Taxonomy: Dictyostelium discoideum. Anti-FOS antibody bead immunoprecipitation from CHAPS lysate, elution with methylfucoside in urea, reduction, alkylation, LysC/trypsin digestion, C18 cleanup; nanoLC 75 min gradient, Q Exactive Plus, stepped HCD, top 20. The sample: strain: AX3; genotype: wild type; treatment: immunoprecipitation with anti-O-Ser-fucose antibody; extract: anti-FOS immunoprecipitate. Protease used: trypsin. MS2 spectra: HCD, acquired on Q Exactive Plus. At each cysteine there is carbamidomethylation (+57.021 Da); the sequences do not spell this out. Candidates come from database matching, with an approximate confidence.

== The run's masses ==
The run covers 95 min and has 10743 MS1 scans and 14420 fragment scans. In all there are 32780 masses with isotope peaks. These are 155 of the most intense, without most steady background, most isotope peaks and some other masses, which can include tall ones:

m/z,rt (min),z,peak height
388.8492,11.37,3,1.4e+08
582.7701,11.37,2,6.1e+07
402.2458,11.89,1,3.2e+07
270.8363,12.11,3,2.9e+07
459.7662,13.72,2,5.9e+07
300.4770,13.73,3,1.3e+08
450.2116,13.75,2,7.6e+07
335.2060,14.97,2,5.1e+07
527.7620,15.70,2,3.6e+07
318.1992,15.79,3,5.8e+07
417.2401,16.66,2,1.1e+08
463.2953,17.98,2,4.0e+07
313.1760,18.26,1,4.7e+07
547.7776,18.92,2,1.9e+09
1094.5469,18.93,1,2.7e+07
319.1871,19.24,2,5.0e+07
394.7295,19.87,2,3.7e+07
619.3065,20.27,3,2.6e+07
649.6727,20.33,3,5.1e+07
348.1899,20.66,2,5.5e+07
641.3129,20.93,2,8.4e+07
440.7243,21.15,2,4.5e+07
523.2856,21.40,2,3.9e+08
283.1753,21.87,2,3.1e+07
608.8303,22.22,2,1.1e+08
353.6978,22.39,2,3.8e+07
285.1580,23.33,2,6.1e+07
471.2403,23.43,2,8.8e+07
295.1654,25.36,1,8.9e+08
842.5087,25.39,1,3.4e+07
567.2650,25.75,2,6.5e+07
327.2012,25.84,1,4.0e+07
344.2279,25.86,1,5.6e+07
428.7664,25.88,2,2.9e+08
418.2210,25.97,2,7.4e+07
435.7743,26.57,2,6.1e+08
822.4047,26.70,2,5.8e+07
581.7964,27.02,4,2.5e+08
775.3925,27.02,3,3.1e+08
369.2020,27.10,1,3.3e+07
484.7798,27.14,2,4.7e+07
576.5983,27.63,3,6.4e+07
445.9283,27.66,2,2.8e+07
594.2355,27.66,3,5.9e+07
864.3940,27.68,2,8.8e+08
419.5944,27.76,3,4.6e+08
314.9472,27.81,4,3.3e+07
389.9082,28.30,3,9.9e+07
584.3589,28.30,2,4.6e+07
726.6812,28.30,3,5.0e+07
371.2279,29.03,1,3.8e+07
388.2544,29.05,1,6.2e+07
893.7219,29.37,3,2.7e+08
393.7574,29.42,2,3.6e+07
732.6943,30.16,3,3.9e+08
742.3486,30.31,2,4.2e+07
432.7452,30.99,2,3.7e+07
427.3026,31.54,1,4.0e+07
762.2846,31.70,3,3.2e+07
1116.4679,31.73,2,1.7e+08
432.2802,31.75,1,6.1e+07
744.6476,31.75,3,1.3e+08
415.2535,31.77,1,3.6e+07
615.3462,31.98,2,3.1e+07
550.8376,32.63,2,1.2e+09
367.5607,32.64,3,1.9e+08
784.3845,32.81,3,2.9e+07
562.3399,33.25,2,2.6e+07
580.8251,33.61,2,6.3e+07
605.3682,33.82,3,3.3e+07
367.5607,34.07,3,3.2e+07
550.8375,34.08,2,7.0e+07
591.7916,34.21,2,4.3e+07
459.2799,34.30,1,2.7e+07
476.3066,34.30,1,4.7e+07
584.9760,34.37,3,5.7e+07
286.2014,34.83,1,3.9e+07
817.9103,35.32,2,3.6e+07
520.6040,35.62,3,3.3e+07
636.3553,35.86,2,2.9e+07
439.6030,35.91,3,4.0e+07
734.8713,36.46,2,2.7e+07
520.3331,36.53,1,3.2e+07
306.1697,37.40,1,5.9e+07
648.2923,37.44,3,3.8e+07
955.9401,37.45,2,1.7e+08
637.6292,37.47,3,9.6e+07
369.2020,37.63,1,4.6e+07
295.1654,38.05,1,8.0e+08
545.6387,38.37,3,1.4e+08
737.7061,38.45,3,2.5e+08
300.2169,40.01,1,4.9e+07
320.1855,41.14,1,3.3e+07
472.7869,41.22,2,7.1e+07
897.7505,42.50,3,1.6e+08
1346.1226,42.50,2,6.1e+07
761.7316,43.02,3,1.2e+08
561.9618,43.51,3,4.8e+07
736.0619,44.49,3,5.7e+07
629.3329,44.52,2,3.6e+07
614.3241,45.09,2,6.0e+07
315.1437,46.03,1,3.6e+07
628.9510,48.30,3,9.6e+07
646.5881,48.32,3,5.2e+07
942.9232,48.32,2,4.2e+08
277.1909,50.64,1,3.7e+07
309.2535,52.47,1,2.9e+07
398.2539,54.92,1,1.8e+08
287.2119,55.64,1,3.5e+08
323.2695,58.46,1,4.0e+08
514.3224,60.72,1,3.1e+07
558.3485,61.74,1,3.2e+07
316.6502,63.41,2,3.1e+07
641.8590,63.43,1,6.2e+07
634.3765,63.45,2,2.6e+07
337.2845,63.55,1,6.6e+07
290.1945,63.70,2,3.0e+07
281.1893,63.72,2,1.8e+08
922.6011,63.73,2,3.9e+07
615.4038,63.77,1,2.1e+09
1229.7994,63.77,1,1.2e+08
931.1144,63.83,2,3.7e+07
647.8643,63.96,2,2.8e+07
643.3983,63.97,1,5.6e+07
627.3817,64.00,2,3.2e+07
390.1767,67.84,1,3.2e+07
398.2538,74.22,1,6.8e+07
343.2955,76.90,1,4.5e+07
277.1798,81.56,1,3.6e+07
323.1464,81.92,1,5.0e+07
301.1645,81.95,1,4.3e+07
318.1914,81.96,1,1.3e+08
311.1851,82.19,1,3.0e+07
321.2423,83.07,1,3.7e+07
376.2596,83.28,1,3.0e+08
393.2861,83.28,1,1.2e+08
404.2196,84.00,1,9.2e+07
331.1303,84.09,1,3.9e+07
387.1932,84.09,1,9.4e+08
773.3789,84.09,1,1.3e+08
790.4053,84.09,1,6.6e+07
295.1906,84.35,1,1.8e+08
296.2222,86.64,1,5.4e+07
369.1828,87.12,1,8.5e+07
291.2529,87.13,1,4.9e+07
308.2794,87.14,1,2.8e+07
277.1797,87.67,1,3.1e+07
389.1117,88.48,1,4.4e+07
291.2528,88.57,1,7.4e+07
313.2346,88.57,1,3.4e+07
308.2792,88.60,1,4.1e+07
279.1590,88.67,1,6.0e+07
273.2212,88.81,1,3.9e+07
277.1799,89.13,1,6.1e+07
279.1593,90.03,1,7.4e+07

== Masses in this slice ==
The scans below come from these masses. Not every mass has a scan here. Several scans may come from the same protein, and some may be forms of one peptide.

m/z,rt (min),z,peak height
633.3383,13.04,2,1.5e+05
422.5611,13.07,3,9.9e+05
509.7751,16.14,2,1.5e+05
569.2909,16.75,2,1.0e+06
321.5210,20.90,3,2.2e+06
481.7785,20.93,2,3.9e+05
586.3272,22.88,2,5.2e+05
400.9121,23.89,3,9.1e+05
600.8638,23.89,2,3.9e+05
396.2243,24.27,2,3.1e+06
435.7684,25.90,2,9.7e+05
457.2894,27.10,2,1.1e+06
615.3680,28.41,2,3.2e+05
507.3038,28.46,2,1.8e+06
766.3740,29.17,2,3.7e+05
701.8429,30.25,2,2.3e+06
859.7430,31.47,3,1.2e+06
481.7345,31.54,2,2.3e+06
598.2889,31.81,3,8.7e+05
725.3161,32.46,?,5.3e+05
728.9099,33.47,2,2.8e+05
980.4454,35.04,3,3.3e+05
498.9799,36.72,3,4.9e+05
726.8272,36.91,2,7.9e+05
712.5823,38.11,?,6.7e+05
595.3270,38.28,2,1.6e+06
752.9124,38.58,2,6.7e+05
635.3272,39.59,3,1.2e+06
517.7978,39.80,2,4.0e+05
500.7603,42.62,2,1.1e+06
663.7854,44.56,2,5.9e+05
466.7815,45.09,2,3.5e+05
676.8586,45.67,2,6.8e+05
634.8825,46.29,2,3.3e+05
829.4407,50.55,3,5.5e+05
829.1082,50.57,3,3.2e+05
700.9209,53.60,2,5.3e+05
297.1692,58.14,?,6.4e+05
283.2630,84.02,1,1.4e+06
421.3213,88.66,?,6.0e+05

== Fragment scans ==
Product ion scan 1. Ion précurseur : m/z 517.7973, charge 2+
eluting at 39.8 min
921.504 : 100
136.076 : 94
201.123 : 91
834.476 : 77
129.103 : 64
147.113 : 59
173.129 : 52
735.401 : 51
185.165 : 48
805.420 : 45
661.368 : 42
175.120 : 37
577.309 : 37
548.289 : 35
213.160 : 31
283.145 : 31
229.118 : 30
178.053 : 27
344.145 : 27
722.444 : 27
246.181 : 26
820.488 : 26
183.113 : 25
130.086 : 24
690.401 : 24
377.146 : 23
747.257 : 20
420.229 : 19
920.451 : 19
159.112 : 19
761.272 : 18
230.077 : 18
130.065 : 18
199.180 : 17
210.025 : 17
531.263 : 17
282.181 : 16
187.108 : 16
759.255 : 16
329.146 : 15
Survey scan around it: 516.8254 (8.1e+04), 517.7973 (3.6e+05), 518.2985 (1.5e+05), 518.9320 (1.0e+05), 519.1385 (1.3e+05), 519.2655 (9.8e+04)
Peptide call: ISVNDFIVK
Match probability: 0.99
Source protein: Dihydrolipoyllysine-residue acetyltransferase component of pyruvate dehydrogenase complex, mitochondrial (pdhC, P36413)
Assignments:
129.103	y1-H2O
130.086	y1-NH3
147.113	y1
173.129	a2
183.113	b2-H2O
201.123	b2
246.181	y2
282.181	b3-H2O
329.146	int VND
377.146	int NDF
735.401	y6
834.476	y7
921.504	y8

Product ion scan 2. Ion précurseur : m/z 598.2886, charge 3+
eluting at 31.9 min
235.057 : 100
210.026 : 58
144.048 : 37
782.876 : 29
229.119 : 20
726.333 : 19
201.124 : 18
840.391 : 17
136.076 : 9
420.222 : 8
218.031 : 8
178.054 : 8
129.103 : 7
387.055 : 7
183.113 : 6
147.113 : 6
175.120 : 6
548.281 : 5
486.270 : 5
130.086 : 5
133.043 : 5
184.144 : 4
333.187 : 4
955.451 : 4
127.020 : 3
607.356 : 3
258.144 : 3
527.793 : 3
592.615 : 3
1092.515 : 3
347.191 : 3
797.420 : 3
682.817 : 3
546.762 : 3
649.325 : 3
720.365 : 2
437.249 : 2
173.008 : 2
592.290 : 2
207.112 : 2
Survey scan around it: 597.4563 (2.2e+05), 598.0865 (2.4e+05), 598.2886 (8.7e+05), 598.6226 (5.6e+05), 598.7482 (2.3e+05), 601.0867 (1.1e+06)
Peptide call: IDISNSAHSYMLNAEK
Match probability: 0.99
Source protein: Bacterial transferase hexapeptide repeat-containing protein (DDB_G0278597, Q54YS4)
Assignments:
129.103	y1-H2O
130.086	y1-NH3
136.076	imm Y
147.113	y1
201.124	a2
229.119	b2
258.144	y2-H2O
347.191	y3
546.762	y9^2
592.290	parent-H2O^3
592.615	parent-NH3^3
682.817	y12^2
726.333	y13^2
782.876	y14^2
840.391	y15^2
955.451	y8
1092.515	y9

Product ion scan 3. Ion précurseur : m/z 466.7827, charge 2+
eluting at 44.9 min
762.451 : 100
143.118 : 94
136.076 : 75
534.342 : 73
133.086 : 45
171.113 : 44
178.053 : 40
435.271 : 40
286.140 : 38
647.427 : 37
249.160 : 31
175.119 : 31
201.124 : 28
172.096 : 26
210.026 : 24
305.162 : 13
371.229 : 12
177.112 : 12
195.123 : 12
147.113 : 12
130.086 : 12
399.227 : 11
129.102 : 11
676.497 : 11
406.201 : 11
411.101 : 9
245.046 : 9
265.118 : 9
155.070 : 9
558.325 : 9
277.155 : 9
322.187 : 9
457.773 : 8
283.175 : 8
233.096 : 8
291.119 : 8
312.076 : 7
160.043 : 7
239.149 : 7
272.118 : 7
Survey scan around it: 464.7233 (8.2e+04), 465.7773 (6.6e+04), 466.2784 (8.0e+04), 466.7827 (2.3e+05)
Peptide call: GLDIVLFR
Match probability: 0.99
Source protein: Serine--tRNA ligase, cytoplasmic (serS, Q7KWQ2)
Assignments:
143.118	a2
171.113	b2
175.119	y1
286.140	b3
305.162	y2-NH3
322.187	y2
371.229	a4
399.227	b4
435.271	y3
457.773	parent-H2O^2
534.342	y4
647.427	y5
762.451	y6

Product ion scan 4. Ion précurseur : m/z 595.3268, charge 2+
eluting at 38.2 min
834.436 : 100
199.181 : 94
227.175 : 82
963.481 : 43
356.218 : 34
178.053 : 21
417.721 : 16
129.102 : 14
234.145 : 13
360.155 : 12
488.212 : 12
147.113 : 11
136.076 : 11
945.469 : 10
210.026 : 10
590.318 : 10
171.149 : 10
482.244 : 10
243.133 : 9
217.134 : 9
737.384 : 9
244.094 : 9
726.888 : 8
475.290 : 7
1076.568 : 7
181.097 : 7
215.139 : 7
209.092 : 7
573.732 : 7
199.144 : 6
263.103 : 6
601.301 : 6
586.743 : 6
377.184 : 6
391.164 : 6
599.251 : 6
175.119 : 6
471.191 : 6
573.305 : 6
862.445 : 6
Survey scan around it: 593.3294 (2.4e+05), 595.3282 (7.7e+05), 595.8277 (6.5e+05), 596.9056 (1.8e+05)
Peptide call: ILEPFDQLSK
Match probability: 0.99
Source protein: CBS domain-containing protein (DDB_G0279363, Q54WW1)
Assignments:
129.102	y1-H2O
147.113	y1
199.181	a2
215.139	int LE-CO
227.175	b2
234.145	y2
243.133	int LE
244.094	int DQ
263.103	int FD
356.218	b3
360.155	int PFD
391.164	int FDQ
417.721	y7^2
475.290	y4
482.244	y8^2
488.212	int PFDQ
590.318	y5
601.301	int PFDQL
737.384	y6
834.436	y7
945.469	y8-H2O
963.481	y8
1076.568	y9

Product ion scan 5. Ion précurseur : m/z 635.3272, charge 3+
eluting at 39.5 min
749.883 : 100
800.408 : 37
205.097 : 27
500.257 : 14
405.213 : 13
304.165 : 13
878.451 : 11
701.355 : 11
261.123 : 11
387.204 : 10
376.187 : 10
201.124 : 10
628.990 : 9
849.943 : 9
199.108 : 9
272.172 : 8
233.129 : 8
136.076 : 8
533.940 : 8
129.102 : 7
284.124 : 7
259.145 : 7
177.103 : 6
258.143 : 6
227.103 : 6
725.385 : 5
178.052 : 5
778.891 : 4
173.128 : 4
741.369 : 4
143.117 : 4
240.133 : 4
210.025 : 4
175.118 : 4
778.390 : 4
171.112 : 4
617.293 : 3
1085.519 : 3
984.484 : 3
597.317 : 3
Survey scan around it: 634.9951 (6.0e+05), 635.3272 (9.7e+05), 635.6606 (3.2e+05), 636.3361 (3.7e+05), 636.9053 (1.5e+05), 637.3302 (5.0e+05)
Peptide call: FGVTPEGLTCVQWRPR isolated at M+1
Match probability: 0.90
Source protein: Proteasomal ubiquitin receptor ADRM1 homolog (adrm1-1, Q556N5)
Assignments:
143.117	int GL-CO
171.112	int GL
173.128	int VT-CO
175.118	y1
177.103	a2
199.108	int TP
201.124	int VT
205.097	b2
227.103	int PE
240.133	int GVT-H2O
258.143	int GVT
272.172	y2
284.124	int PEG
304.165	b3
387.204	b4-H2O
405.213	b4
533.940	y13^3
628.990	parent-H2O^3
701.355	y11^2
725.385	y5-NH3
741.369	y12-NH3^2
749.883	y12^2
800.408	y13^2
849.943	y14^2
878.451	y15^2
984.484	y7-NH3

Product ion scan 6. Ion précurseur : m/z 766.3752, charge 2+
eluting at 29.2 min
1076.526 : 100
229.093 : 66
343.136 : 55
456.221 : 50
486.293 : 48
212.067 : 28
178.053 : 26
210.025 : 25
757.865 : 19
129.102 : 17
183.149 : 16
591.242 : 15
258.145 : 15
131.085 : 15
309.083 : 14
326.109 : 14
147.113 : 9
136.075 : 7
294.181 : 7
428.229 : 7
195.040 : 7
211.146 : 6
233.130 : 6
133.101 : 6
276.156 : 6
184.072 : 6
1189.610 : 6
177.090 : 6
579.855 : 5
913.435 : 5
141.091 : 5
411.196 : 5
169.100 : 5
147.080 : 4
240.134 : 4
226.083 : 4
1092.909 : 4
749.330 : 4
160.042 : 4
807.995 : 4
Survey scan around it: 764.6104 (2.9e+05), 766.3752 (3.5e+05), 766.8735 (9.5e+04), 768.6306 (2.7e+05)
Peptide call: NNNLPYNTDPIEK
Match probability: 0.95
Source protein: Bacterial transferase hexapeptide repeat-containing protein (DDB_G0278597, Q54YS4)
Assignments:
129.102	y1-H2O
136.075	imm Y
147.113	y1
183.149	int LP-CO
211.146	int LP
212.067	b2-NH3
229.093	b2
258.145	y2-H2O
276.156	y2
326.109	b3-NH3
343.136	b3
428.229	a4
456.221	b4
486.293	y4
591.242	int PYNTD
757.865	parent-NH3^2
1076.526	y9
1189.610	y10

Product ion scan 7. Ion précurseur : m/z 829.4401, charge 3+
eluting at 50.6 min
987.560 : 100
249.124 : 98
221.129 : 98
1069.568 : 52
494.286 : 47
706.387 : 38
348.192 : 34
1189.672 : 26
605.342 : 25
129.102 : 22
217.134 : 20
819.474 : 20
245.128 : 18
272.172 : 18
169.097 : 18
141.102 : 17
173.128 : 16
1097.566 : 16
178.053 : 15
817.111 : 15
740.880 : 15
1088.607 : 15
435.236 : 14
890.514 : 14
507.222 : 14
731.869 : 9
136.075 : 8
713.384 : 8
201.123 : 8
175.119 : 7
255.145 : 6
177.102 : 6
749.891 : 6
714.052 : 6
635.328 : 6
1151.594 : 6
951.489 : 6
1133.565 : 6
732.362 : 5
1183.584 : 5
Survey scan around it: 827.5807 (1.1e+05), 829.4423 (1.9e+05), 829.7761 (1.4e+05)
Peptide call: TFVPFFDKNSITTPAITGLYPR isolated at M+1
Match probability: 0.99
Source protein: Bacterial transferase hexapeptide repeat-containing protein (DDB_G0278597, Q54YS4)
Assignments:
136.075	imm Y
141.102	int PA-CO
169.097	int PA
173.128	int SI-CO
175.119	y1
201.123	int SI
217.134	int PF-CO
221.129	a2
245.128	int PF
249.124	b2
255.145	y2-NH3
272.172	y2
348.192	b3
435.236	y3
494.286	y9^2
507.222	int PFFD
605.342	y5
706.387	y6
713.384	y19^3
740.880	b13-H2O^2
749.891	b13^2
819.474	y7
890.514	y8
987.560	y9
1069.568	y19^2
1088.607	y10
1183.584	b10
1189.672	y11

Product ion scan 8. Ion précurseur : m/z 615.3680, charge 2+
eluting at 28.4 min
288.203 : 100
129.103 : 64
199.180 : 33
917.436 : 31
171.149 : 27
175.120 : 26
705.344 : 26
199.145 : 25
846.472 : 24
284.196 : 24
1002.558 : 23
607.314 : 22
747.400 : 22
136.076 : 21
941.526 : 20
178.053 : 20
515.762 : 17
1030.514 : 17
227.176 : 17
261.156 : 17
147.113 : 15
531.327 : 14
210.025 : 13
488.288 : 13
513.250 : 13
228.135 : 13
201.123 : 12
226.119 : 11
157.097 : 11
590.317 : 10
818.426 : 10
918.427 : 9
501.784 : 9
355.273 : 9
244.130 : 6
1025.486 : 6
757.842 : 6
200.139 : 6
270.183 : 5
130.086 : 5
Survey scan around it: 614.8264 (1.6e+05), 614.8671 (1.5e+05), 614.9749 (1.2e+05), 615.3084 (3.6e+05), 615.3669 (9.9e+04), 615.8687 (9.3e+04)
Peptide call: LLGVVTDKDIR isolated at M+1
Match probability: 0.99
Source protein: CBS domain-containing protein (DDB_G0279363, Q54WW1)
Assignments:
129.103	int GV-CO
157.097	int GV
171.149	int VV-CO
175.120	y1
199.145	int VV
199.180	a2
201.123	int VT
227.176	b2
244.130	int DK
270.183	int LGV
284.196	b3
288.203	y2
501.784	y9^2
531.327	y4
747.400	y6
846.472	y7
941.526	b9
1002.558	y9

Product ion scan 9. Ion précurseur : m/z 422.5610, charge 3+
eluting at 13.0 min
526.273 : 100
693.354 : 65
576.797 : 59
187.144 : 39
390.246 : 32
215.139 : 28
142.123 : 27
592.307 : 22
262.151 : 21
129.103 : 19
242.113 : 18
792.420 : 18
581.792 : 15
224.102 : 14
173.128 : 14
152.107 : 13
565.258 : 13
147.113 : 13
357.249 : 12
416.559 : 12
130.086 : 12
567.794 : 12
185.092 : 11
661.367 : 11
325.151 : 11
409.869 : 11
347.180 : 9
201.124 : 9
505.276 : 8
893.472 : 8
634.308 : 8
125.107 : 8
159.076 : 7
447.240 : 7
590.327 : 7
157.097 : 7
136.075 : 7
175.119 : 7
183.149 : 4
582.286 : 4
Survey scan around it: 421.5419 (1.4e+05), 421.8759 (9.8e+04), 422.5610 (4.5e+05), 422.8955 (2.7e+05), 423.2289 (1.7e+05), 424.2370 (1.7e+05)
Peptide call: LTGTTVTSDSRK
Match probability: 0.99
Source protein: Proteasomal ubiquitin receptor ADRM1 homolog (adrm1-1, Q556N5)
Assignments:
129.103	y1-H2O
130.086	y1-NH3
147.113	y1
159.076	int TG
173.128	int TV-CO
187.144	a2
201.124	int TV
215.139	b2
347.180	y6^2
390.246	y3
416.559	parent-H2O^3
447.240	y8^2
505.276	y4
526.273	y10^2
567.794	y11-H2O^2
576.797	y11^2
592.307	y5
693.354	y6
792.420	y7
893.472	y8

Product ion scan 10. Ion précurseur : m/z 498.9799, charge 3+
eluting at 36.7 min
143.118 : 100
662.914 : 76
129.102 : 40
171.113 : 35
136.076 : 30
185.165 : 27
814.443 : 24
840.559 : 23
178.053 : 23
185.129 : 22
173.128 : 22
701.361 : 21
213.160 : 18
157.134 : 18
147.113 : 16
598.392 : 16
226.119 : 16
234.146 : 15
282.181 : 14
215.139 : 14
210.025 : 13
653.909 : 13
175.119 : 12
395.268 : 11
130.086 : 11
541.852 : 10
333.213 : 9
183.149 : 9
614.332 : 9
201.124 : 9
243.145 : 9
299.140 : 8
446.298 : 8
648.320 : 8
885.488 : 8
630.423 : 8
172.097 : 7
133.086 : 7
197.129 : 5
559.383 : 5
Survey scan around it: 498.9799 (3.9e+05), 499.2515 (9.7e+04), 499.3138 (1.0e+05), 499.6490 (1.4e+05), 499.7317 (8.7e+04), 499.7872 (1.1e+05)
Peptide call: GIEINKPIAIIVSK
Match probability: 0.99
Source protein: Dihydrolipoyllysine-residue acetyltransferase component of pyruvate dehydrogenase complex, mitochondrial (pdhC, P36413)
Assignments:
129.102	y1-H2O
130.086	y1-NH3
143.118	a2
147.113	y1
157.134	int IA-CO
171.113	b2
185.129	int IA
185.165	int IV-CO
213.160	int IV
215.139	y4-NH3^2
234.146	y2
243.145	int NK
282.181	int PIA
333.213	y3
395.268	int PIAI
446.298	y4
541.852	y10^2
559.383	y5
598.392	y11^2
630.423	y6
653.909	y12-H2O^2
662.914	y12^2
840.559	y8

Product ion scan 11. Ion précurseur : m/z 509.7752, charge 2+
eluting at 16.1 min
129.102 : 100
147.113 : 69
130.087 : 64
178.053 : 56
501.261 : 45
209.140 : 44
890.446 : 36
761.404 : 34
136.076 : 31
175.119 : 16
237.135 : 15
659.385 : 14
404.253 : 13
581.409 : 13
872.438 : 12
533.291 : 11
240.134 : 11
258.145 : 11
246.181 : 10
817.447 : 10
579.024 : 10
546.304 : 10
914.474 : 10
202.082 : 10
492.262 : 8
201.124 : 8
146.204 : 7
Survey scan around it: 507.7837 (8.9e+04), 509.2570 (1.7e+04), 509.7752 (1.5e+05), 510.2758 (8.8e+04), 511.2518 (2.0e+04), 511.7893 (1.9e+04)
Peptide call: KEDIESAVK
Match probability: 0.95
Source protein: Dihydrolipoyllysine-residue acetyltransferase component of pyruvate dehydrogenase complex, mitochondrial (pdhC, P36413)
Assignments:
129.102	y1-H2O
130.087	y1-NH3
147.113	y1
240.134	b2-H2O
246.181	y2
258.145	b2
404.253	y4
501.261	parent-NH3^2
533.291	y5
761.404	y7
872.438	b8
890.446	y8

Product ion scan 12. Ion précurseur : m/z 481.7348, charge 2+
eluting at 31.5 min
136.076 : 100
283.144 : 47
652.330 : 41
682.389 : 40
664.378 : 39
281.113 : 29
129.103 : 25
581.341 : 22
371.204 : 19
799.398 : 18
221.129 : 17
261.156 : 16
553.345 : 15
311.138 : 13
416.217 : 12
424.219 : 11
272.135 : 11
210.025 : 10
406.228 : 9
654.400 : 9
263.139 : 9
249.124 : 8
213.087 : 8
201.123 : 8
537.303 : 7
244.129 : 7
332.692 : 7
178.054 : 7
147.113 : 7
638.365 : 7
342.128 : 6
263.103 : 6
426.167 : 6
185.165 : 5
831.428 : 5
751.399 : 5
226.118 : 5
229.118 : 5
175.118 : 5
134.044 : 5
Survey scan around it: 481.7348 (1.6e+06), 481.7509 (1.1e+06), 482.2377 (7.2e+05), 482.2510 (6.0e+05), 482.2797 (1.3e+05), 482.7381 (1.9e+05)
Peptide call: YFDLYNK
Match probability: 0.99
Source protein: Bacterial transferase hexapeptide repeat-containing protein (DDB_G0278597, Q54YS4)
Assignments:
129.103	y1-H2O
136.076	imm Y
147.113	y1
201.123	int DL-CO
229.118	int DL
244.129	y2-NH3
261.156	y2
263.103	int FD
283.144	a2
311.138	b2
424.219	y3
426.167	b3
537.303	y4
652.330	y5
799.398	y6

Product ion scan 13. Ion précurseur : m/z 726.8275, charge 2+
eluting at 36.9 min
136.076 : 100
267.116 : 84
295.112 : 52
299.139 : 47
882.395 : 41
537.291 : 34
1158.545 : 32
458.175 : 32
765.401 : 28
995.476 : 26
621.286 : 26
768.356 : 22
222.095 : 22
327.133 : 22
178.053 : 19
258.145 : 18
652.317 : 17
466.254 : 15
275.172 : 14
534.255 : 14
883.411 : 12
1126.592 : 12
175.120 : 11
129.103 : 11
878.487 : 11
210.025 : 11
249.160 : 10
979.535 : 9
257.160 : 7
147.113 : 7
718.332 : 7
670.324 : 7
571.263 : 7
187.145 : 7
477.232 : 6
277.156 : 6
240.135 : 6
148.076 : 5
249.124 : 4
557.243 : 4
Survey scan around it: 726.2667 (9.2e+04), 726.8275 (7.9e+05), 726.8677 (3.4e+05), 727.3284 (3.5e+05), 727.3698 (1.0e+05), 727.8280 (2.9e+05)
Peptide call: MYYLNFSGSDQK
Match probability: 0.99
Source protein: Proteasomal ubiquitin receptor ADRM1 homolog (adrm1-1, Q556N5)
Assignments:
129.103	y1-H2O
136.076	imm Y
147.113	y1
249.160	int YL-CO
257.160	y2-H2O
258.145	y2-NH3
267.116	a2
275.172	y2
277.156	int YL
295.112	b2
458.175	b3
477.232	y4
534.255	y5
571.263	b4
621.286	y6
768.356	y7
882.395	y8
995.476	y9
1158.545	y10
Likely also present: YYFTIIDAPGHR (2+), giving y1 175.120, b2 327.133, y4 466.254, y5 537.291, y6 652.317, y7 765.401, y8 878.487, y9 979.535

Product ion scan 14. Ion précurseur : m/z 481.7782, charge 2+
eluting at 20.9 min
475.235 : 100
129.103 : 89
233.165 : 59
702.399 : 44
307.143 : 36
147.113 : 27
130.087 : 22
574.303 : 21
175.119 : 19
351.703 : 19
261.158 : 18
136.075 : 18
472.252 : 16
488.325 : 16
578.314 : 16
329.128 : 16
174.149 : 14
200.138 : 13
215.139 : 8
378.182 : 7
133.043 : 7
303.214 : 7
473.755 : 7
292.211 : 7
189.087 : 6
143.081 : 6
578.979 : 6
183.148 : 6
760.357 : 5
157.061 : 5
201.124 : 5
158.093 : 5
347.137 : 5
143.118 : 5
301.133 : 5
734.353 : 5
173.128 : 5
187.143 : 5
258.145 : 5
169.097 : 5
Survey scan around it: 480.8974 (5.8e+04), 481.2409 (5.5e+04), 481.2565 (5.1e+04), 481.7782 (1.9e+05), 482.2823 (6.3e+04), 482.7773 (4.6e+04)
Peptide call: FIKVPACK
Match probability: 0.99
Source protein: Proteasomal ubiquitin receptor ADRM1 homolog (adrm1-1, Q556N5)
Assignments:
129.103	y1-H2O
130.087	y1-NH3
133.043	imm C(cam)
147.113	y1
169.097	int PA
233.165	a2
261.158	b2
307.143	y2
329.128	int PAC
351.703	y6^2
378.182	y3
475.235	y4
488.325	b4
574.303	y5
702.399	y6

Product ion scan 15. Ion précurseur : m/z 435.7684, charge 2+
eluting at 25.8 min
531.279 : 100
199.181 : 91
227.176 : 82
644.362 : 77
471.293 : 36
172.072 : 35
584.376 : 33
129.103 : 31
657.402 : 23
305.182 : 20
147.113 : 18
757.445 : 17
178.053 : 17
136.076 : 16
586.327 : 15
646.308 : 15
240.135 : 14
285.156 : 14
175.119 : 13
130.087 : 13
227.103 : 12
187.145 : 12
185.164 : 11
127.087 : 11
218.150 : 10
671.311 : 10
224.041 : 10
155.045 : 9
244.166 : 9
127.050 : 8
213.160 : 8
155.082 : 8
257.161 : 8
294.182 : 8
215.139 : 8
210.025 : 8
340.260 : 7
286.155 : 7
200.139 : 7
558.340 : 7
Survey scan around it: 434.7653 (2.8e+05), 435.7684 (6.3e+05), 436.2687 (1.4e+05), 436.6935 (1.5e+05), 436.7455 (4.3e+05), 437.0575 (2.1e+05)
Peptide call: ILIPEGTK
Match probability: 0.85
Source protein: Dihydrolipoyllysine-residue acetyltransferase component of pyruvate dehydrogenase complex, mitochondrial (pdhC, P36413)
Assignments:
129.103	y1-H2O
130.087	y1-NH3
147.113	y1
199.181	a2
227.103	int PE
227.176	b2
305.182	y3
340.260	b3
531.279	y5
644.362	y6
757.445	y7

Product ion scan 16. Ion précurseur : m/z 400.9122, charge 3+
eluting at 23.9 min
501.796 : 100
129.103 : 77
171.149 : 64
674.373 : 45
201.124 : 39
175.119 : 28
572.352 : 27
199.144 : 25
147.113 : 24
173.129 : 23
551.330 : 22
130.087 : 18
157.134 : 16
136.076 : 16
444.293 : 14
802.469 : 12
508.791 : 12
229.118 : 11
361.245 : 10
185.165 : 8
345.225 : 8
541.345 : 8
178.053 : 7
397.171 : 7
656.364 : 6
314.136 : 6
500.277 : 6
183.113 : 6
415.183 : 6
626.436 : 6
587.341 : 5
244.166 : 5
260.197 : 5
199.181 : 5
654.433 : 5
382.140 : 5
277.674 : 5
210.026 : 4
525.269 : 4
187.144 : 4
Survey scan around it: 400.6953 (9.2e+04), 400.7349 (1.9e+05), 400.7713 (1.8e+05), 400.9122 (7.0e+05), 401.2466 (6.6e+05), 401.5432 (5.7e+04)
Peptide call: VVSIKPTDTLK
Match probability: 0.99
Source protein: CBS domain-containing protein (DDB_G0279363, Q54WW1)
Assignments:
129.103	y1-H2O
130.087	y1-NH3
147.113	y1
171.149	a2
173.129	int SI-CO
183.113	int SI-H2O
199.144	b2
201.124	int SI
260.197	y2
314.136	int PTD
361.245	y3
415.183	int PTDT
501.796	y9^2
551.330	y10^2
656.364	y6-H2O
674.373	y6
802.469	y7

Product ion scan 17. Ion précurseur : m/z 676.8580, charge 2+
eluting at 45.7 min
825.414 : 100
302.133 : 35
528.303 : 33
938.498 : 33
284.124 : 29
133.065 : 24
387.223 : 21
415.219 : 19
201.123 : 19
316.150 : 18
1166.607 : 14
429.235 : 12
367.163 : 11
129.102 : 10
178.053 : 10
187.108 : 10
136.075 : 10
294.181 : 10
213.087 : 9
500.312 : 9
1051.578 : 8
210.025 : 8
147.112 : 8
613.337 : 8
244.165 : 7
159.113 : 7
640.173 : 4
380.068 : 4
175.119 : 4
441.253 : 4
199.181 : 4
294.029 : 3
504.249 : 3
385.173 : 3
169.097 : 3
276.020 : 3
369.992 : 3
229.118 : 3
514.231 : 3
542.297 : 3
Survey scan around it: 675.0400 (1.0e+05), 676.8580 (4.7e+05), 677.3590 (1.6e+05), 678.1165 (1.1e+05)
Peptide call: VSDILPDATFFK
Match probability: 0.99
Source protein: CBS domain-containing protein (DDB_G0279363, Q54WW1)
Assignments:
129.102	y1-H2O
147.112	y1
159.113	a2
169.097	b2-H2O
187.108	b2
201.123	int DI-CO
213.087	int PD
229.118	int DI
284.124	b3-H2O
294.181	y2
302.133	b3
316.150	int SDI
385.173	int PDAT
387.223	a4
415.219	b4
429.235	int SDIL
441.253	y3
528.303	b5
542.297	y4
613.337	y5
825.414	y7
938.498	y8
1051.578	y9
1166.607	y10

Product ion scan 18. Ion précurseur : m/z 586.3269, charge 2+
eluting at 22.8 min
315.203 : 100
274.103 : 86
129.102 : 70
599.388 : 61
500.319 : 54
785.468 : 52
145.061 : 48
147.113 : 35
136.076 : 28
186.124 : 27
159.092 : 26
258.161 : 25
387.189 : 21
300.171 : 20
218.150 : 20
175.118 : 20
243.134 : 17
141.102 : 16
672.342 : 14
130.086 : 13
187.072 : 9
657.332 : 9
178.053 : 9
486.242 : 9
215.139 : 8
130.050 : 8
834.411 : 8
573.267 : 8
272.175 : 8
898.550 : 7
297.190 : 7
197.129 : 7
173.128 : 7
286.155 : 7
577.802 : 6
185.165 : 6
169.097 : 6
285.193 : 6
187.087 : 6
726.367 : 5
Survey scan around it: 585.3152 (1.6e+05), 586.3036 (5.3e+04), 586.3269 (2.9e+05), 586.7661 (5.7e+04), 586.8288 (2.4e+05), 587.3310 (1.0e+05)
Peptide call: SGELWVGKPAK
Match probability: 0.99
Source protein: Bacterial transferase hexapeptide repeat-containing protein (DDB_G0278597, Q54YS4)
Assignments:
129.102	y1-H2O
130.086	y1-NH3
141.102	int PA-CO
145.061	b2
147.113	y1
159.092	imm W
169.097	int PA
186.124	int GK
187.072	int GE
215.139	int EL-CO
218.150	y2
243.134	int EL
258.161	int WV-CO
272.175	int LW-CO
274.103	b3
285.193	int VGK
286.155	int WV
297.190	y3-H2O
300.171	int LW
315.203	y3
387.189	b4
500.319	y5
573.267	b5
599.388	y6
672.342	b6
785.468	y7
898.550	y8

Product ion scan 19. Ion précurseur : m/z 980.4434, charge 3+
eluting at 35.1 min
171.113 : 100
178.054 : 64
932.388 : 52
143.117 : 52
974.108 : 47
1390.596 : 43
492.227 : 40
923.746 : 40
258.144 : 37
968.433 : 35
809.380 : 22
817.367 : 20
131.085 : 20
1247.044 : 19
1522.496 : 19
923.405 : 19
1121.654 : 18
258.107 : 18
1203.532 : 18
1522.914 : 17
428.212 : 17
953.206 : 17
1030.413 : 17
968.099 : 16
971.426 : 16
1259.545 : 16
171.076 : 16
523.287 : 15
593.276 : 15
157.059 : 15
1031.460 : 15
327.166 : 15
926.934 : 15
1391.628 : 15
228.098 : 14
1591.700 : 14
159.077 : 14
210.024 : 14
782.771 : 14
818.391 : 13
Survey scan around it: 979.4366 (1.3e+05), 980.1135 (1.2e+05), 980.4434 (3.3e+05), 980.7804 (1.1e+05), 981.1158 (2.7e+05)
Peptide call: VASSTSSENLVDSASIMNNVDSHTSEEK isolated at M+1
Match probability: 0.90
Source protein: Dynacortin (dct, Q9NHF6)
Assignments:
143.117	a2
159.077	int AS
171.113	b2
258.144	b3
327.166	b4-H2O
428.212	b5-H2O
492.227	y4
593.276	y5
817.367	y7
923.405	y17-H2O^2
932.388	y8
974.108	parent-H2O^3
1031.460	y9
1203.532	y22^2
1247.044	y23^2
1259.545	y11
1390.596	y12

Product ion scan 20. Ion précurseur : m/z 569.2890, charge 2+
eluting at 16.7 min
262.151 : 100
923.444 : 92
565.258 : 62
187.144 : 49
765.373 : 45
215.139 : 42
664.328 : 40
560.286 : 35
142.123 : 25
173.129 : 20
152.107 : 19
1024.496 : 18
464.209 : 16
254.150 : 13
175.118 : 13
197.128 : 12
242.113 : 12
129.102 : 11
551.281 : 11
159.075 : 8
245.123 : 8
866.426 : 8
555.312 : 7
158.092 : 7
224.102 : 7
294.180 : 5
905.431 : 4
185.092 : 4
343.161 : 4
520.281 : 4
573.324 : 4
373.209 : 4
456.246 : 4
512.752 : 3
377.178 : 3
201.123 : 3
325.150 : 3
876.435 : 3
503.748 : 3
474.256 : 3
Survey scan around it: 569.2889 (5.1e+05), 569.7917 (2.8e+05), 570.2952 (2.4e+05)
Compared with scan 9, the neutral mass is about 128.10 Da lighter. Recurring here: scan 9's b2. Moved by the same mass: scan 9's y3 to 262.151 (y2 here), y4 to 377.178 (y3 here), y5 to 464.209 (y4 here), y6 to 565.258 (y5 here), y7 to 664.328 (y6 here).
Peptide call: LTGTTVTSDSR
Match probability: 0.99
Source protein: Proteasomal ubiquitin receptor ADRM1 homolog (adrm1-1, Q556N5)
Assignments:
158.092	y1-NH3
159.075	int TG
173.129	int TV-CO
175.118	y1
187.144	a2
197.128	b2-H2O
201.123	int TV
215.139	b2
245.123	y2-NH3
254.150	b3-H2O
262.151	y2
373.209	b4
377.178	y3
456.246	b5-H2O
464.209	y4
474.256	b5
503.748	y10-H2O^2
512.752	y10^2
555.312	b6-H2O
560.286	parent-H2O^2
565.258	y5
573.324	b6
664.328	y6
765.373	y7
866.426	y8
876.435	b9
905.431	y9-H2O
923.444	y9
1024.496	y10

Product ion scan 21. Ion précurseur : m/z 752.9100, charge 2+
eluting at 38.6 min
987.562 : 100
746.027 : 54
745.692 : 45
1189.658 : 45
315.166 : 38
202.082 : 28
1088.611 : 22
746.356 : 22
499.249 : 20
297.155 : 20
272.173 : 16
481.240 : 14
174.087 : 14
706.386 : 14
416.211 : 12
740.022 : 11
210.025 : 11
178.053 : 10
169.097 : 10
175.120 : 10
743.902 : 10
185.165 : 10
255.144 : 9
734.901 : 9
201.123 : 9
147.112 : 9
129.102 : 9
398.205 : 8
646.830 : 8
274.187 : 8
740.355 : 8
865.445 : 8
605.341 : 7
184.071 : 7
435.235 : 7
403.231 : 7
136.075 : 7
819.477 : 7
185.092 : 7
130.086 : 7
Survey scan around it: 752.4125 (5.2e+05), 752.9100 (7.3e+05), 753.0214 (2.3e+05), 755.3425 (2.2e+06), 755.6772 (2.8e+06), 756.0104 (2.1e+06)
Peptide call: NSITTPAITGLYPR isolated at M+1
Match probability: 0.99
Source protein: Bacterial transferase hexapeptide repeat-containing protein (DDB_G0278597, Q54YS4)
Assignments:
136.075	imm Y
169.097	int PA
174.087	a2
175.120	y1
184.071	b2-H2O
201.123	int SI
202.082	b2
255.144	y2-NH3
272.173	y2
297.155	b3-H2O
315.166	b3
398.205	b4-H2O
416.211	b4
435.235	y3
499.249	b5-H2O
605.341	y5
706.386	y6
743.902	parent-NH3^2
819.477	y7
987.562	y9
1088.611	y10
1189.658	y11

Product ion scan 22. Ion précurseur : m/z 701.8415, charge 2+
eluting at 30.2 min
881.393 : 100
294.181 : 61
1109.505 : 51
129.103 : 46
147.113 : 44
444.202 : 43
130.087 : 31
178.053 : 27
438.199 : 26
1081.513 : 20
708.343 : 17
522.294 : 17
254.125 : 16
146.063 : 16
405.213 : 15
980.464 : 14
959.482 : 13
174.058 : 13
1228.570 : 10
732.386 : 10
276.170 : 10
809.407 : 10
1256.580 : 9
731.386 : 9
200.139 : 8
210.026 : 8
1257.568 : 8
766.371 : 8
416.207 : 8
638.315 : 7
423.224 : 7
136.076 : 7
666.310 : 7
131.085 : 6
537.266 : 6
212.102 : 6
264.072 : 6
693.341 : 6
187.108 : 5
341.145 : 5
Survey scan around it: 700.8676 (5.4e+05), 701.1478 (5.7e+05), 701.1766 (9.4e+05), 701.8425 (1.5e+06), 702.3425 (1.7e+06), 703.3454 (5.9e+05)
Peptide call: (ac)-MNRPPQDVEFK
Match probability: 0.99
Source protein: Proteasomal ubiquitin receptor ADRM1 homolog (adrm1-1, Q556N5)
Assignments:
129.103	y1-H2O
130.087	y1-NH3
146.063	a1
147.113	y1
174.058	b1
276.170	y2-H2O
294.181	y2
341.145	int PQD
405.213	y3-H2O
416.207	a3
423.224	y3
438.199	int PPQD
444.202	b3
522.294	y4
537.266	int PPQDV
666.310	int PPQDVE
766.371	b6
881.393	b7
959.482	y8
980.464	b8
1081.513	a9
1109.505	b9
1228.570	a10
1256.580	b10

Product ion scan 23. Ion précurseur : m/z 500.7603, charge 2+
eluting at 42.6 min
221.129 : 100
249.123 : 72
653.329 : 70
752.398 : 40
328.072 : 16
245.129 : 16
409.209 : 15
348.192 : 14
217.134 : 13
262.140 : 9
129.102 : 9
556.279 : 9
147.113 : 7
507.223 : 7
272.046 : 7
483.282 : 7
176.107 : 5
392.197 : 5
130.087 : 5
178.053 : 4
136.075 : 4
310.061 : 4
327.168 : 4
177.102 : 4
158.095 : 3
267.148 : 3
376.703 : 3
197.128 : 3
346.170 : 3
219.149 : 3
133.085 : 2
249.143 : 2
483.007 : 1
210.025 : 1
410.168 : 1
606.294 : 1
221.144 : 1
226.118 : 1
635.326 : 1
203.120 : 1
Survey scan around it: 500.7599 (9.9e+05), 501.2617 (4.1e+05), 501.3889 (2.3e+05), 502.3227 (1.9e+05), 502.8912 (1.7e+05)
Peptide call: TFVPFFDK
Match probability: 0.99
Source protein: Bacterial transferase hexapeptide repeat-containing protein (DDB_G0278597, Q54YS4)
Assignments:
129.102	y1-H2O
130.087	y1-NH3
147.113	y1
197.128	int VP
217.134	int PF-CO
221.129	a2
245.129	int PF
249.123	b2
262.140	y2
327.168	y5^2
348.192	b3
376.703	y6^2
392.197	int PFF
409.209	y3
410.168	int FFD
507.223	int PFFD
556.279	y4
635.326	y5-H2O
653.329	y5
752.398	y6

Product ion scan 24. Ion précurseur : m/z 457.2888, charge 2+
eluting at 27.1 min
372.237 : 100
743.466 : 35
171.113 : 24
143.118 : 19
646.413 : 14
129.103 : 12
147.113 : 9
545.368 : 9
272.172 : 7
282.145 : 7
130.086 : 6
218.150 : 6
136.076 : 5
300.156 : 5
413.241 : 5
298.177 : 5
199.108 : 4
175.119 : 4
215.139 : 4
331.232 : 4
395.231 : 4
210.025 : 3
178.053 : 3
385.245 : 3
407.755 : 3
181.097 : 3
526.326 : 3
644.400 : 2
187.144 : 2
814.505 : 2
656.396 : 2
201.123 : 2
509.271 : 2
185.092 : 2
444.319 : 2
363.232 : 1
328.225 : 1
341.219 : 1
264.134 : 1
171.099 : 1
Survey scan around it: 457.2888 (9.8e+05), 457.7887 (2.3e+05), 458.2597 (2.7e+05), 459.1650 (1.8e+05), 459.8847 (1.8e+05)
Peptide call: VAPTTLLAK
Match probability: 0.99
Source protein: Hydroxymethylglutaryl-CoA synthase A (hgsA, P54872)
Assignments:
129.103	y1-H2O
130.086	y1-NH3
143.118	a2
147.113	y1
171.113	b2
181.097	int PT-H2O
187.144	int TL-CO
199.108	int PT
201.123	y2-NH3
215.139	int TL
218.150	y2
282.145	int PTT-H2O
300.156	int PTT
328.225	int TLL
331.232	y3
363.232	y7-H2O^2
372.237	y7^2
407.755	y8^2
413.241	int PTTL
444.319	y4
526.326	int PTTLL
545.368	y5
646.413	y6
743.466	y7
814.505	y8

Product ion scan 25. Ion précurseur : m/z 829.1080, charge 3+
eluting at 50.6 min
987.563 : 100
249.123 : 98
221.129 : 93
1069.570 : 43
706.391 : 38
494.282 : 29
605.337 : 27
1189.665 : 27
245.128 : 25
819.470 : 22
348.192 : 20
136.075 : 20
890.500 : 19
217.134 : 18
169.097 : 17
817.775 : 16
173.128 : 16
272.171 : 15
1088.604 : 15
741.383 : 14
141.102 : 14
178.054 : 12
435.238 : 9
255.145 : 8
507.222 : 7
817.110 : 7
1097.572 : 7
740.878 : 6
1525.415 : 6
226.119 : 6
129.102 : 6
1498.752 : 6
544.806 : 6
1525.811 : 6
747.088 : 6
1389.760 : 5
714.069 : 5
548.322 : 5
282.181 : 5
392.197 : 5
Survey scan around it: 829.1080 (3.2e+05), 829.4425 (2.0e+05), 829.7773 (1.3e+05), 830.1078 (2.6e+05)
Against scan 23, this peptide measures about 1484.80 Da heavier. The peaks in common include scan 23's b2 and b3. Moved by the same mass, divided by the ion's charge: scan 23's y5^2 to 1069.570 (y19^2 here).
Peptide call: TFVPFFDKNSITTPAITGLYPR
Match probability: 0.99
Source protein: Bacterial transferase hexapeptide repeat-containing protein (DDB_G0278597, Q54YS4)
Assignments:
136.075	imm Y
141.102	int PA-CO
169.097	int PA
217.134	int PF-CO
221.129	a2
245.128	int PF
249.123	b2
255.145	y2-NH3
272.171	y2
282.181	int PAI
348.192	b3
392.197	int PFF
435.238	y3
494.282	y9^2
507.222	int PFFD
544.806	y10^2
548.322	y4
605.337	y5
706.391	y6
740.878	b13-H2O^2
741.383	b13-NH3^2
819.470	y7
890.500	y8
987.563	y9
1069.570	y19^2
1088.604	y10
1189.665	y11
1389.760	y13
1498.752	b13

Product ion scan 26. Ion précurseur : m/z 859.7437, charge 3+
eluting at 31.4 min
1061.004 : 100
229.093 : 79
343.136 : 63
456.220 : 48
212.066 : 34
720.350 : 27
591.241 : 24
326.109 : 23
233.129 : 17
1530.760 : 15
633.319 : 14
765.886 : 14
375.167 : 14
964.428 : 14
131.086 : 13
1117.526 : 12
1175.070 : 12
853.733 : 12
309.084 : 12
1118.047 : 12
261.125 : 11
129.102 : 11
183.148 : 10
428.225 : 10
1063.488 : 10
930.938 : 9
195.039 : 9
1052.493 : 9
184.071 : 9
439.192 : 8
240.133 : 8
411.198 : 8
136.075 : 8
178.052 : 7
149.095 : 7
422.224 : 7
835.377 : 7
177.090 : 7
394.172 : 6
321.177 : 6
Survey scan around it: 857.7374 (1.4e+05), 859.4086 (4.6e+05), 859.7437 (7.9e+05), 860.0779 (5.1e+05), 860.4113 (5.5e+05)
Peptide call: NNNLPYNTDPIEKVEDSPNTSSK isolated at M+1
Match probability: 0.99
Source protein: Bacterial transferase hexapeptide repeat-containing protein (DDB_G0278597, Q54YS4)
Assignments:
129.102	y1-H2O
136.075	imm Y
212.066	b2-NH3
229.093	b2
233.129	int PY-CO
261.125	int PY
321.177	y3
326.109	b3-NH3
343.136	b3
375.167	int PYN
422.224	y4
428.225	a4
439.192	b4-NH3
456.220	b4
591.241	int PYNTD
633.319	y6
720.350	y7
765.886	y14^2
835.377	y8
853.733	parent-NH3^3
930.938	y17^2
964.428	y9
1052.493	y19-NH3^2
1061.004	y19^2
1063.488	y10
1530.760	y14

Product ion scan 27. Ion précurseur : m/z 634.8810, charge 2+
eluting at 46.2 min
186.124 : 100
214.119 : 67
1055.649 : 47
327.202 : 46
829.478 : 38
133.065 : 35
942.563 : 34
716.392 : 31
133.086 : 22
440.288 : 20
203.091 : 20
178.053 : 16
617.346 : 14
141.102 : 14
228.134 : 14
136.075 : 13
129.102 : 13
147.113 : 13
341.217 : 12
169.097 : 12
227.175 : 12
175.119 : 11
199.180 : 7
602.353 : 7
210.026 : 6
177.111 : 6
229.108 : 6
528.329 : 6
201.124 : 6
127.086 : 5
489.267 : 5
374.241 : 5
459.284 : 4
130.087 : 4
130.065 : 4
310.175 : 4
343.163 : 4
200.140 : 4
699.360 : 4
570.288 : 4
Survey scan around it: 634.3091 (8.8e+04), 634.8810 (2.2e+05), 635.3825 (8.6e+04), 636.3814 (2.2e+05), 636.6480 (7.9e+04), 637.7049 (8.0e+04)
Peptide call: NVLLINLDNLK
Match probability: 0.99
Source protein: Signal recognition particle 14 kDa protein (srp14-1, Q556L1)
Assignments:
129.102	y1-H2O
130.087	y1-NH3
147.113	y1
186.124	a2
199.180	int LL-CO
200.140	int IN-CO
214.119	b2
227.175	int LL
228.134	int IN
310.175	b3-NH3
327.202	b3
341.217	int LIN
343.163	int NLD
374.241	y3
440.288	b4
489.267	y4
528.329	y9^2
602.353	y5
699.360	y6-NH3
716.392	y6
829.478	y7
942.563	y8
1055.649	y9

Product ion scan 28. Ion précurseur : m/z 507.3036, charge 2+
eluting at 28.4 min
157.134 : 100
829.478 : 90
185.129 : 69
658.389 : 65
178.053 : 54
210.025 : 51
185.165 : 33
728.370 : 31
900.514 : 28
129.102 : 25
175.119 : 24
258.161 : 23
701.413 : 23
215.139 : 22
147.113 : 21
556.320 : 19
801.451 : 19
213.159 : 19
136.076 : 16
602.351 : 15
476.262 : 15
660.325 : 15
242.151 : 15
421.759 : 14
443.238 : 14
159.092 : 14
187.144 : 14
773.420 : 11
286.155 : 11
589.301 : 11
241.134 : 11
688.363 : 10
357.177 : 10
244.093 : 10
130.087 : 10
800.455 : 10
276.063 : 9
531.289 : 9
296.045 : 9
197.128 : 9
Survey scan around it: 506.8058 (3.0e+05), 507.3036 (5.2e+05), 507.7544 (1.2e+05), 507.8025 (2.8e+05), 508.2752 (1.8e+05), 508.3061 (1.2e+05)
Peptide call: LAGAVNELVK
Match probability: 0.99
Source protein: Dynacortin (dct, Q9NHF6)
Assignments:
129.102	y1-H2O
130.087	y1-NH3
147.113	y1
157.134	a2
185.129	b2
242.151	b3
357.177	int NEL
602.351	y5
701.413	y6
829.478	y8
900.514	y9

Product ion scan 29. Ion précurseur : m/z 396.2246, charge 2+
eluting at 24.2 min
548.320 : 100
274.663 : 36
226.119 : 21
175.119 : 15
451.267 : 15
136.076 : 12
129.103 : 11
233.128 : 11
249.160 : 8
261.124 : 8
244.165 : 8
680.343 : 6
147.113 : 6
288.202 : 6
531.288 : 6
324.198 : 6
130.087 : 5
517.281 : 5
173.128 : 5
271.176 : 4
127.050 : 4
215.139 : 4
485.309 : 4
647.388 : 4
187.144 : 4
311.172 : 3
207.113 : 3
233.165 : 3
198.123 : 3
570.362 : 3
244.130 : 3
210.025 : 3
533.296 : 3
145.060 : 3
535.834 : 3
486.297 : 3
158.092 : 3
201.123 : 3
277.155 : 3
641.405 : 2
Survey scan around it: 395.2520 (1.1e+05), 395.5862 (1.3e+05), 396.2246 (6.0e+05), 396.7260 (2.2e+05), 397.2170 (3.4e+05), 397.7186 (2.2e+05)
Peptide call: GSVPYIR
Match probability: 0.99
Source protein: Small ribosomal subunit protein eS26 (rps26, Q54TL8)
Assignments:
127.050	b2-H2O
136.076	imm Y
145.060	b2
158.092	y1-NH3
175.119	y1
226.119	b3-H2O
233.128	int PY-CO
244.130	b3
249.160	int YI-CO
261.124	int PY
271.176	y2-NH3
274.663	y4^2
277.155	int YI
288.202	y2
324.198	y5^2
451.267	y3
531.288	y4-NH3
548.320	y4
647.388	y5

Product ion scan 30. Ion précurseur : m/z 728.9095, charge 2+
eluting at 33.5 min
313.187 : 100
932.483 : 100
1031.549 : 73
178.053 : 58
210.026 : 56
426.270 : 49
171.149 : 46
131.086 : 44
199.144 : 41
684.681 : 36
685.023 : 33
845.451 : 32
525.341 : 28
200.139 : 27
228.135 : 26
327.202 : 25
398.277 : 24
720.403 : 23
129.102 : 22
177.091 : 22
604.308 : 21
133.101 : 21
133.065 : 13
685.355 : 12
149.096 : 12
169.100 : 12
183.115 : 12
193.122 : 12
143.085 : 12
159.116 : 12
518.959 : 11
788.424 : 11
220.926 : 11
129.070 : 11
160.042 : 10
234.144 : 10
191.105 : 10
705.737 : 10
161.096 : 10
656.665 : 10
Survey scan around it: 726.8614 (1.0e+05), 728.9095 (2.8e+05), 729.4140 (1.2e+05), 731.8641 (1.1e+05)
Peptide call: VVNIVSGALNNAASK
Match probability: 0.99
Source protein: Serine--tRNA ligase, cytoplasmic (serS, Q7KWQ2)
Assignments:
129.102	y1-H2O
171.149	a2
199.144	b2
200.139	int NI-CO
228.135	int NI
234.144	y2
313.187	b3
327.202	int VNI
398.277	a4
426.270	b4
525.341	b5
604.308	y6
720.403	parent-NH3^2
788.424	y8
845.451	y9
932.483	y10
1031.549	y11

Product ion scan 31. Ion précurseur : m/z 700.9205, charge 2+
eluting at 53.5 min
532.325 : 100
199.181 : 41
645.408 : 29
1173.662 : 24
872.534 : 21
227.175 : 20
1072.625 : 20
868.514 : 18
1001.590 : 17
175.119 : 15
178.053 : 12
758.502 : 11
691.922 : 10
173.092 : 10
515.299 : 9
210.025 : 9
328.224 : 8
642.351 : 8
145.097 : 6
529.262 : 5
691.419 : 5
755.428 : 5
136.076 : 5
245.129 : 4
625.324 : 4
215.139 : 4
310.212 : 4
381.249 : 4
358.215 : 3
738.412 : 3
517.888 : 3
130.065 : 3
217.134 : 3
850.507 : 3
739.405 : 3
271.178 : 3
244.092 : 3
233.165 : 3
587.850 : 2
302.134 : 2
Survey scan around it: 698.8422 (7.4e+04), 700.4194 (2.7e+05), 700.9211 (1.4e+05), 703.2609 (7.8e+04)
Peptide call: ILTAENLIPFLR isolated at M+1
Match probability: 0.99
Source protein: Proteasomal ubiquitin receptor ADRM1 homolog (adrm1-1, Q556N5)
Assignments:
145.097	int TA-CO
173.092	int TA
175.119	y1
199.181	a2
215.139	int LT
217.134	int PF-CO
227.175	b2
244.092	int EN
245.129	int PF
271.178	y2-NH3
302.134	int TAE
310.212	b3-H2O
328.224	b3
358.215	int IPF
381.249	b4-H2O
515.299	y4-NH3
532.325	y4
625.324	b6-NH3
642.351	b6
645.408	y5
691.419	parent-H2O^2
691.922	parent-H2O^2 M+1
738.412	b7-NH3
755.428	b7
758.502	y6
850.507	b8-H2O
868.514	b8
872.534	y7
1001.590	y8
1072.625	y9
1173.662	y10

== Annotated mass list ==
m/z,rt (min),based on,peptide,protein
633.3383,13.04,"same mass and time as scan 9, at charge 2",LTGTTVTSDSRK,adrm1-1
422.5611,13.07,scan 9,LTGTTVTSDSRK,adrm1-1
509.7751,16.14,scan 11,KEDIESAVK,pdhC
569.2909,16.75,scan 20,LTGTTVTSDSR,adrm1-1
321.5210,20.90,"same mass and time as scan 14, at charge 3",FIKVPACK,adrm1-1
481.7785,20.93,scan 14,FIKVPACK,adrm1-1
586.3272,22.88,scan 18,SGELWVGKPAK,Bacterial transferase hexapeptide repeat-containing protein (Q54YS4)
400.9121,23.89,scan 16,VVSIKPTDTLK,CBS domain-containing protein (Q54WW1)
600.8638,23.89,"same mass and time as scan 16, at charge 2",VVSIKPTDTLK,CBS domain-containing protein (Q54WW1)
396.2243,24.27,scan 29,GSVPYIR,rps26
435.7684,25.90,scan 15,ILIPEGTK,pdhC
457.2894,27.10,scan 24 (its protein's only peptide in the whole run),VAPTTLLAK,hgsA (rests on one peptide)
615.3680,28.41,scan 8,LLGVVTDKDIR isolated at M+1,CBS domain-containing protein (Q54WW1)
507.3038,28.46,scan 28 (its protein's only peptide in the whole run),LAGAVNELVK,dct (rests on one peptide)
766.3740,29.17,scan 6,NNNLPYNTDPIEK,Bacterial transferase hexapeptide repeat-containing protein (Q54YS4)
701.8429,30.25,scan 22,(ac)-MNRPPQDVEFK,adrm1-1
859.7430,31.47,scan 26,NNNLPYNTDPIEKVEDSPNTSSK isolated at M+1,Bacterial transferase hexapeptide repeat-containing protein (Q54YS4)
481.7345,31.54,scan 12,YFDLYNK,Bacterial transferase hexapeptide repeat-containing protein (Q54YS4)
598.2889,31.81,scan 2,IDISNSAHSYMLNAEK,Bacterial transferase hexapeptide repeat-containing protein (Q54YS4)
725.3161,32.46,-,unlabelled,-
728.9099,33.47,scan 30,VVNIVSGALNNAASK,serS
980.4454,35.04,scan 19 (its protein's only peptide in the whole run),VASSTSSENLVDSASIMNNVDSHTSEEK isolated at M+1,dct (rests on one peptide)
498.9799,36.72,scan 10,GIEINKPIAIIVSK,pdhC
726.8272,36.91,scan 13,MYYLNFSGSDQK,adrm1-1
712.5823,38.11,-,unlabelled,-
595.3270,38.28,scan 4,ILEPFDQLSK,CBS domain-containing protein (Q54WW1)
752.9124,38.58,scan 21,NSITTPAITGLYPR isolated at M+1,Bacterial transferase hexapeptide repeat-containing protein (Q54YS4)
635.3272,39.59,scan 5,FGVTPEGLTCVQWRPR isolated at M+1,adrm1-1
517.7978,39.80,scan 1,ISVNDFIVK,pdhC
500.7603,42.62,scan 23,TFVPFFDK,Bacterial transferase hexapeptide repeat-containing protein (Q54YS4)
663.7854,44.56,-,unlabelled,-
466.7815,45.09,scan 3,GLDIVLFR,serS
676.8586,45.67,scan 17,VSDILPDATFFK,CBS domain-containing protein (Q54WW1)
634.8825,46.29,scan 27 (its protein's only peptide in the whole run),NVLLINLDNLK,srp14-1 (rests on one peptide)
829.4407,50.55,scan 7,TFVPFFDKNSITTPAITGLYPR isolated at M+1,Bacterial transferase hexapeptide repeat-containing protein (Q54YS4)
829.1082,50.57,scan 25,TFVPFFDKNSITTPAITGLYPR,Bacterial transferase hexapeptide repeat-containing protein (Q54YS4)
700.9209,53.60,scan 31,ILTAENLIPFLR isolated at M+1,adrm1-1
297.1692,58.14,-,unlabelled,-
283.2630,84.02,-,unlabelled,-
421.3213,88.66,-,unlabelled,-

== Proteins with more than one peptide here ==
- Scans 1, 10, 11 and 15: 4 peptides of Dihydrolipoyllysine-residue acetyltransferase component of pyruvate dehydrogenase complex, mitochondrial (pdhC, P36413). These scans cover residues 141-171 and 461-469 of its 635 residues.
- Scans 2, 6, 7, 12, 18, 21, 23, 25 and 26: 8 peptides of Bacterial transferase hexapeptide repeat-containing protein (DDB_G0278597, Q54YS4). These scans cover residues 31-60, 63-84, 207-217 and 228-243 of its 276 residues.
- Scans 3 and 30: 2 peptides of Serine--tRNA ligase, cytoplasmic (serS, Q7KWQ2). These scans cover residues 2-9 and 324-338 of its 451 residues.
- Scans 4, 8, 16 and 17: 4 peptides of CBS domain-containing protein (DDB_G0279363, Q54WW1). These scans cover residues 29-39, 65-75, 98-109 and 157-166 of its 171 residues.
- Scans 5, 9, 13, 14, 20, 22 and 31: 7 peptides of Proteasomal ubiquitin receptor ADRM1 homolog (adrm1-1, Q556N5). These scans cover residues 1-11, 17-28, 33-48, 66-73, 77-88 and 190-201 of its 287 residues.
- Scans 19 and 28: 2 peptides of Dynacortin (dct, Q9NHF6). These scans cover residues 157-184 and 318-327 of its 354 residues.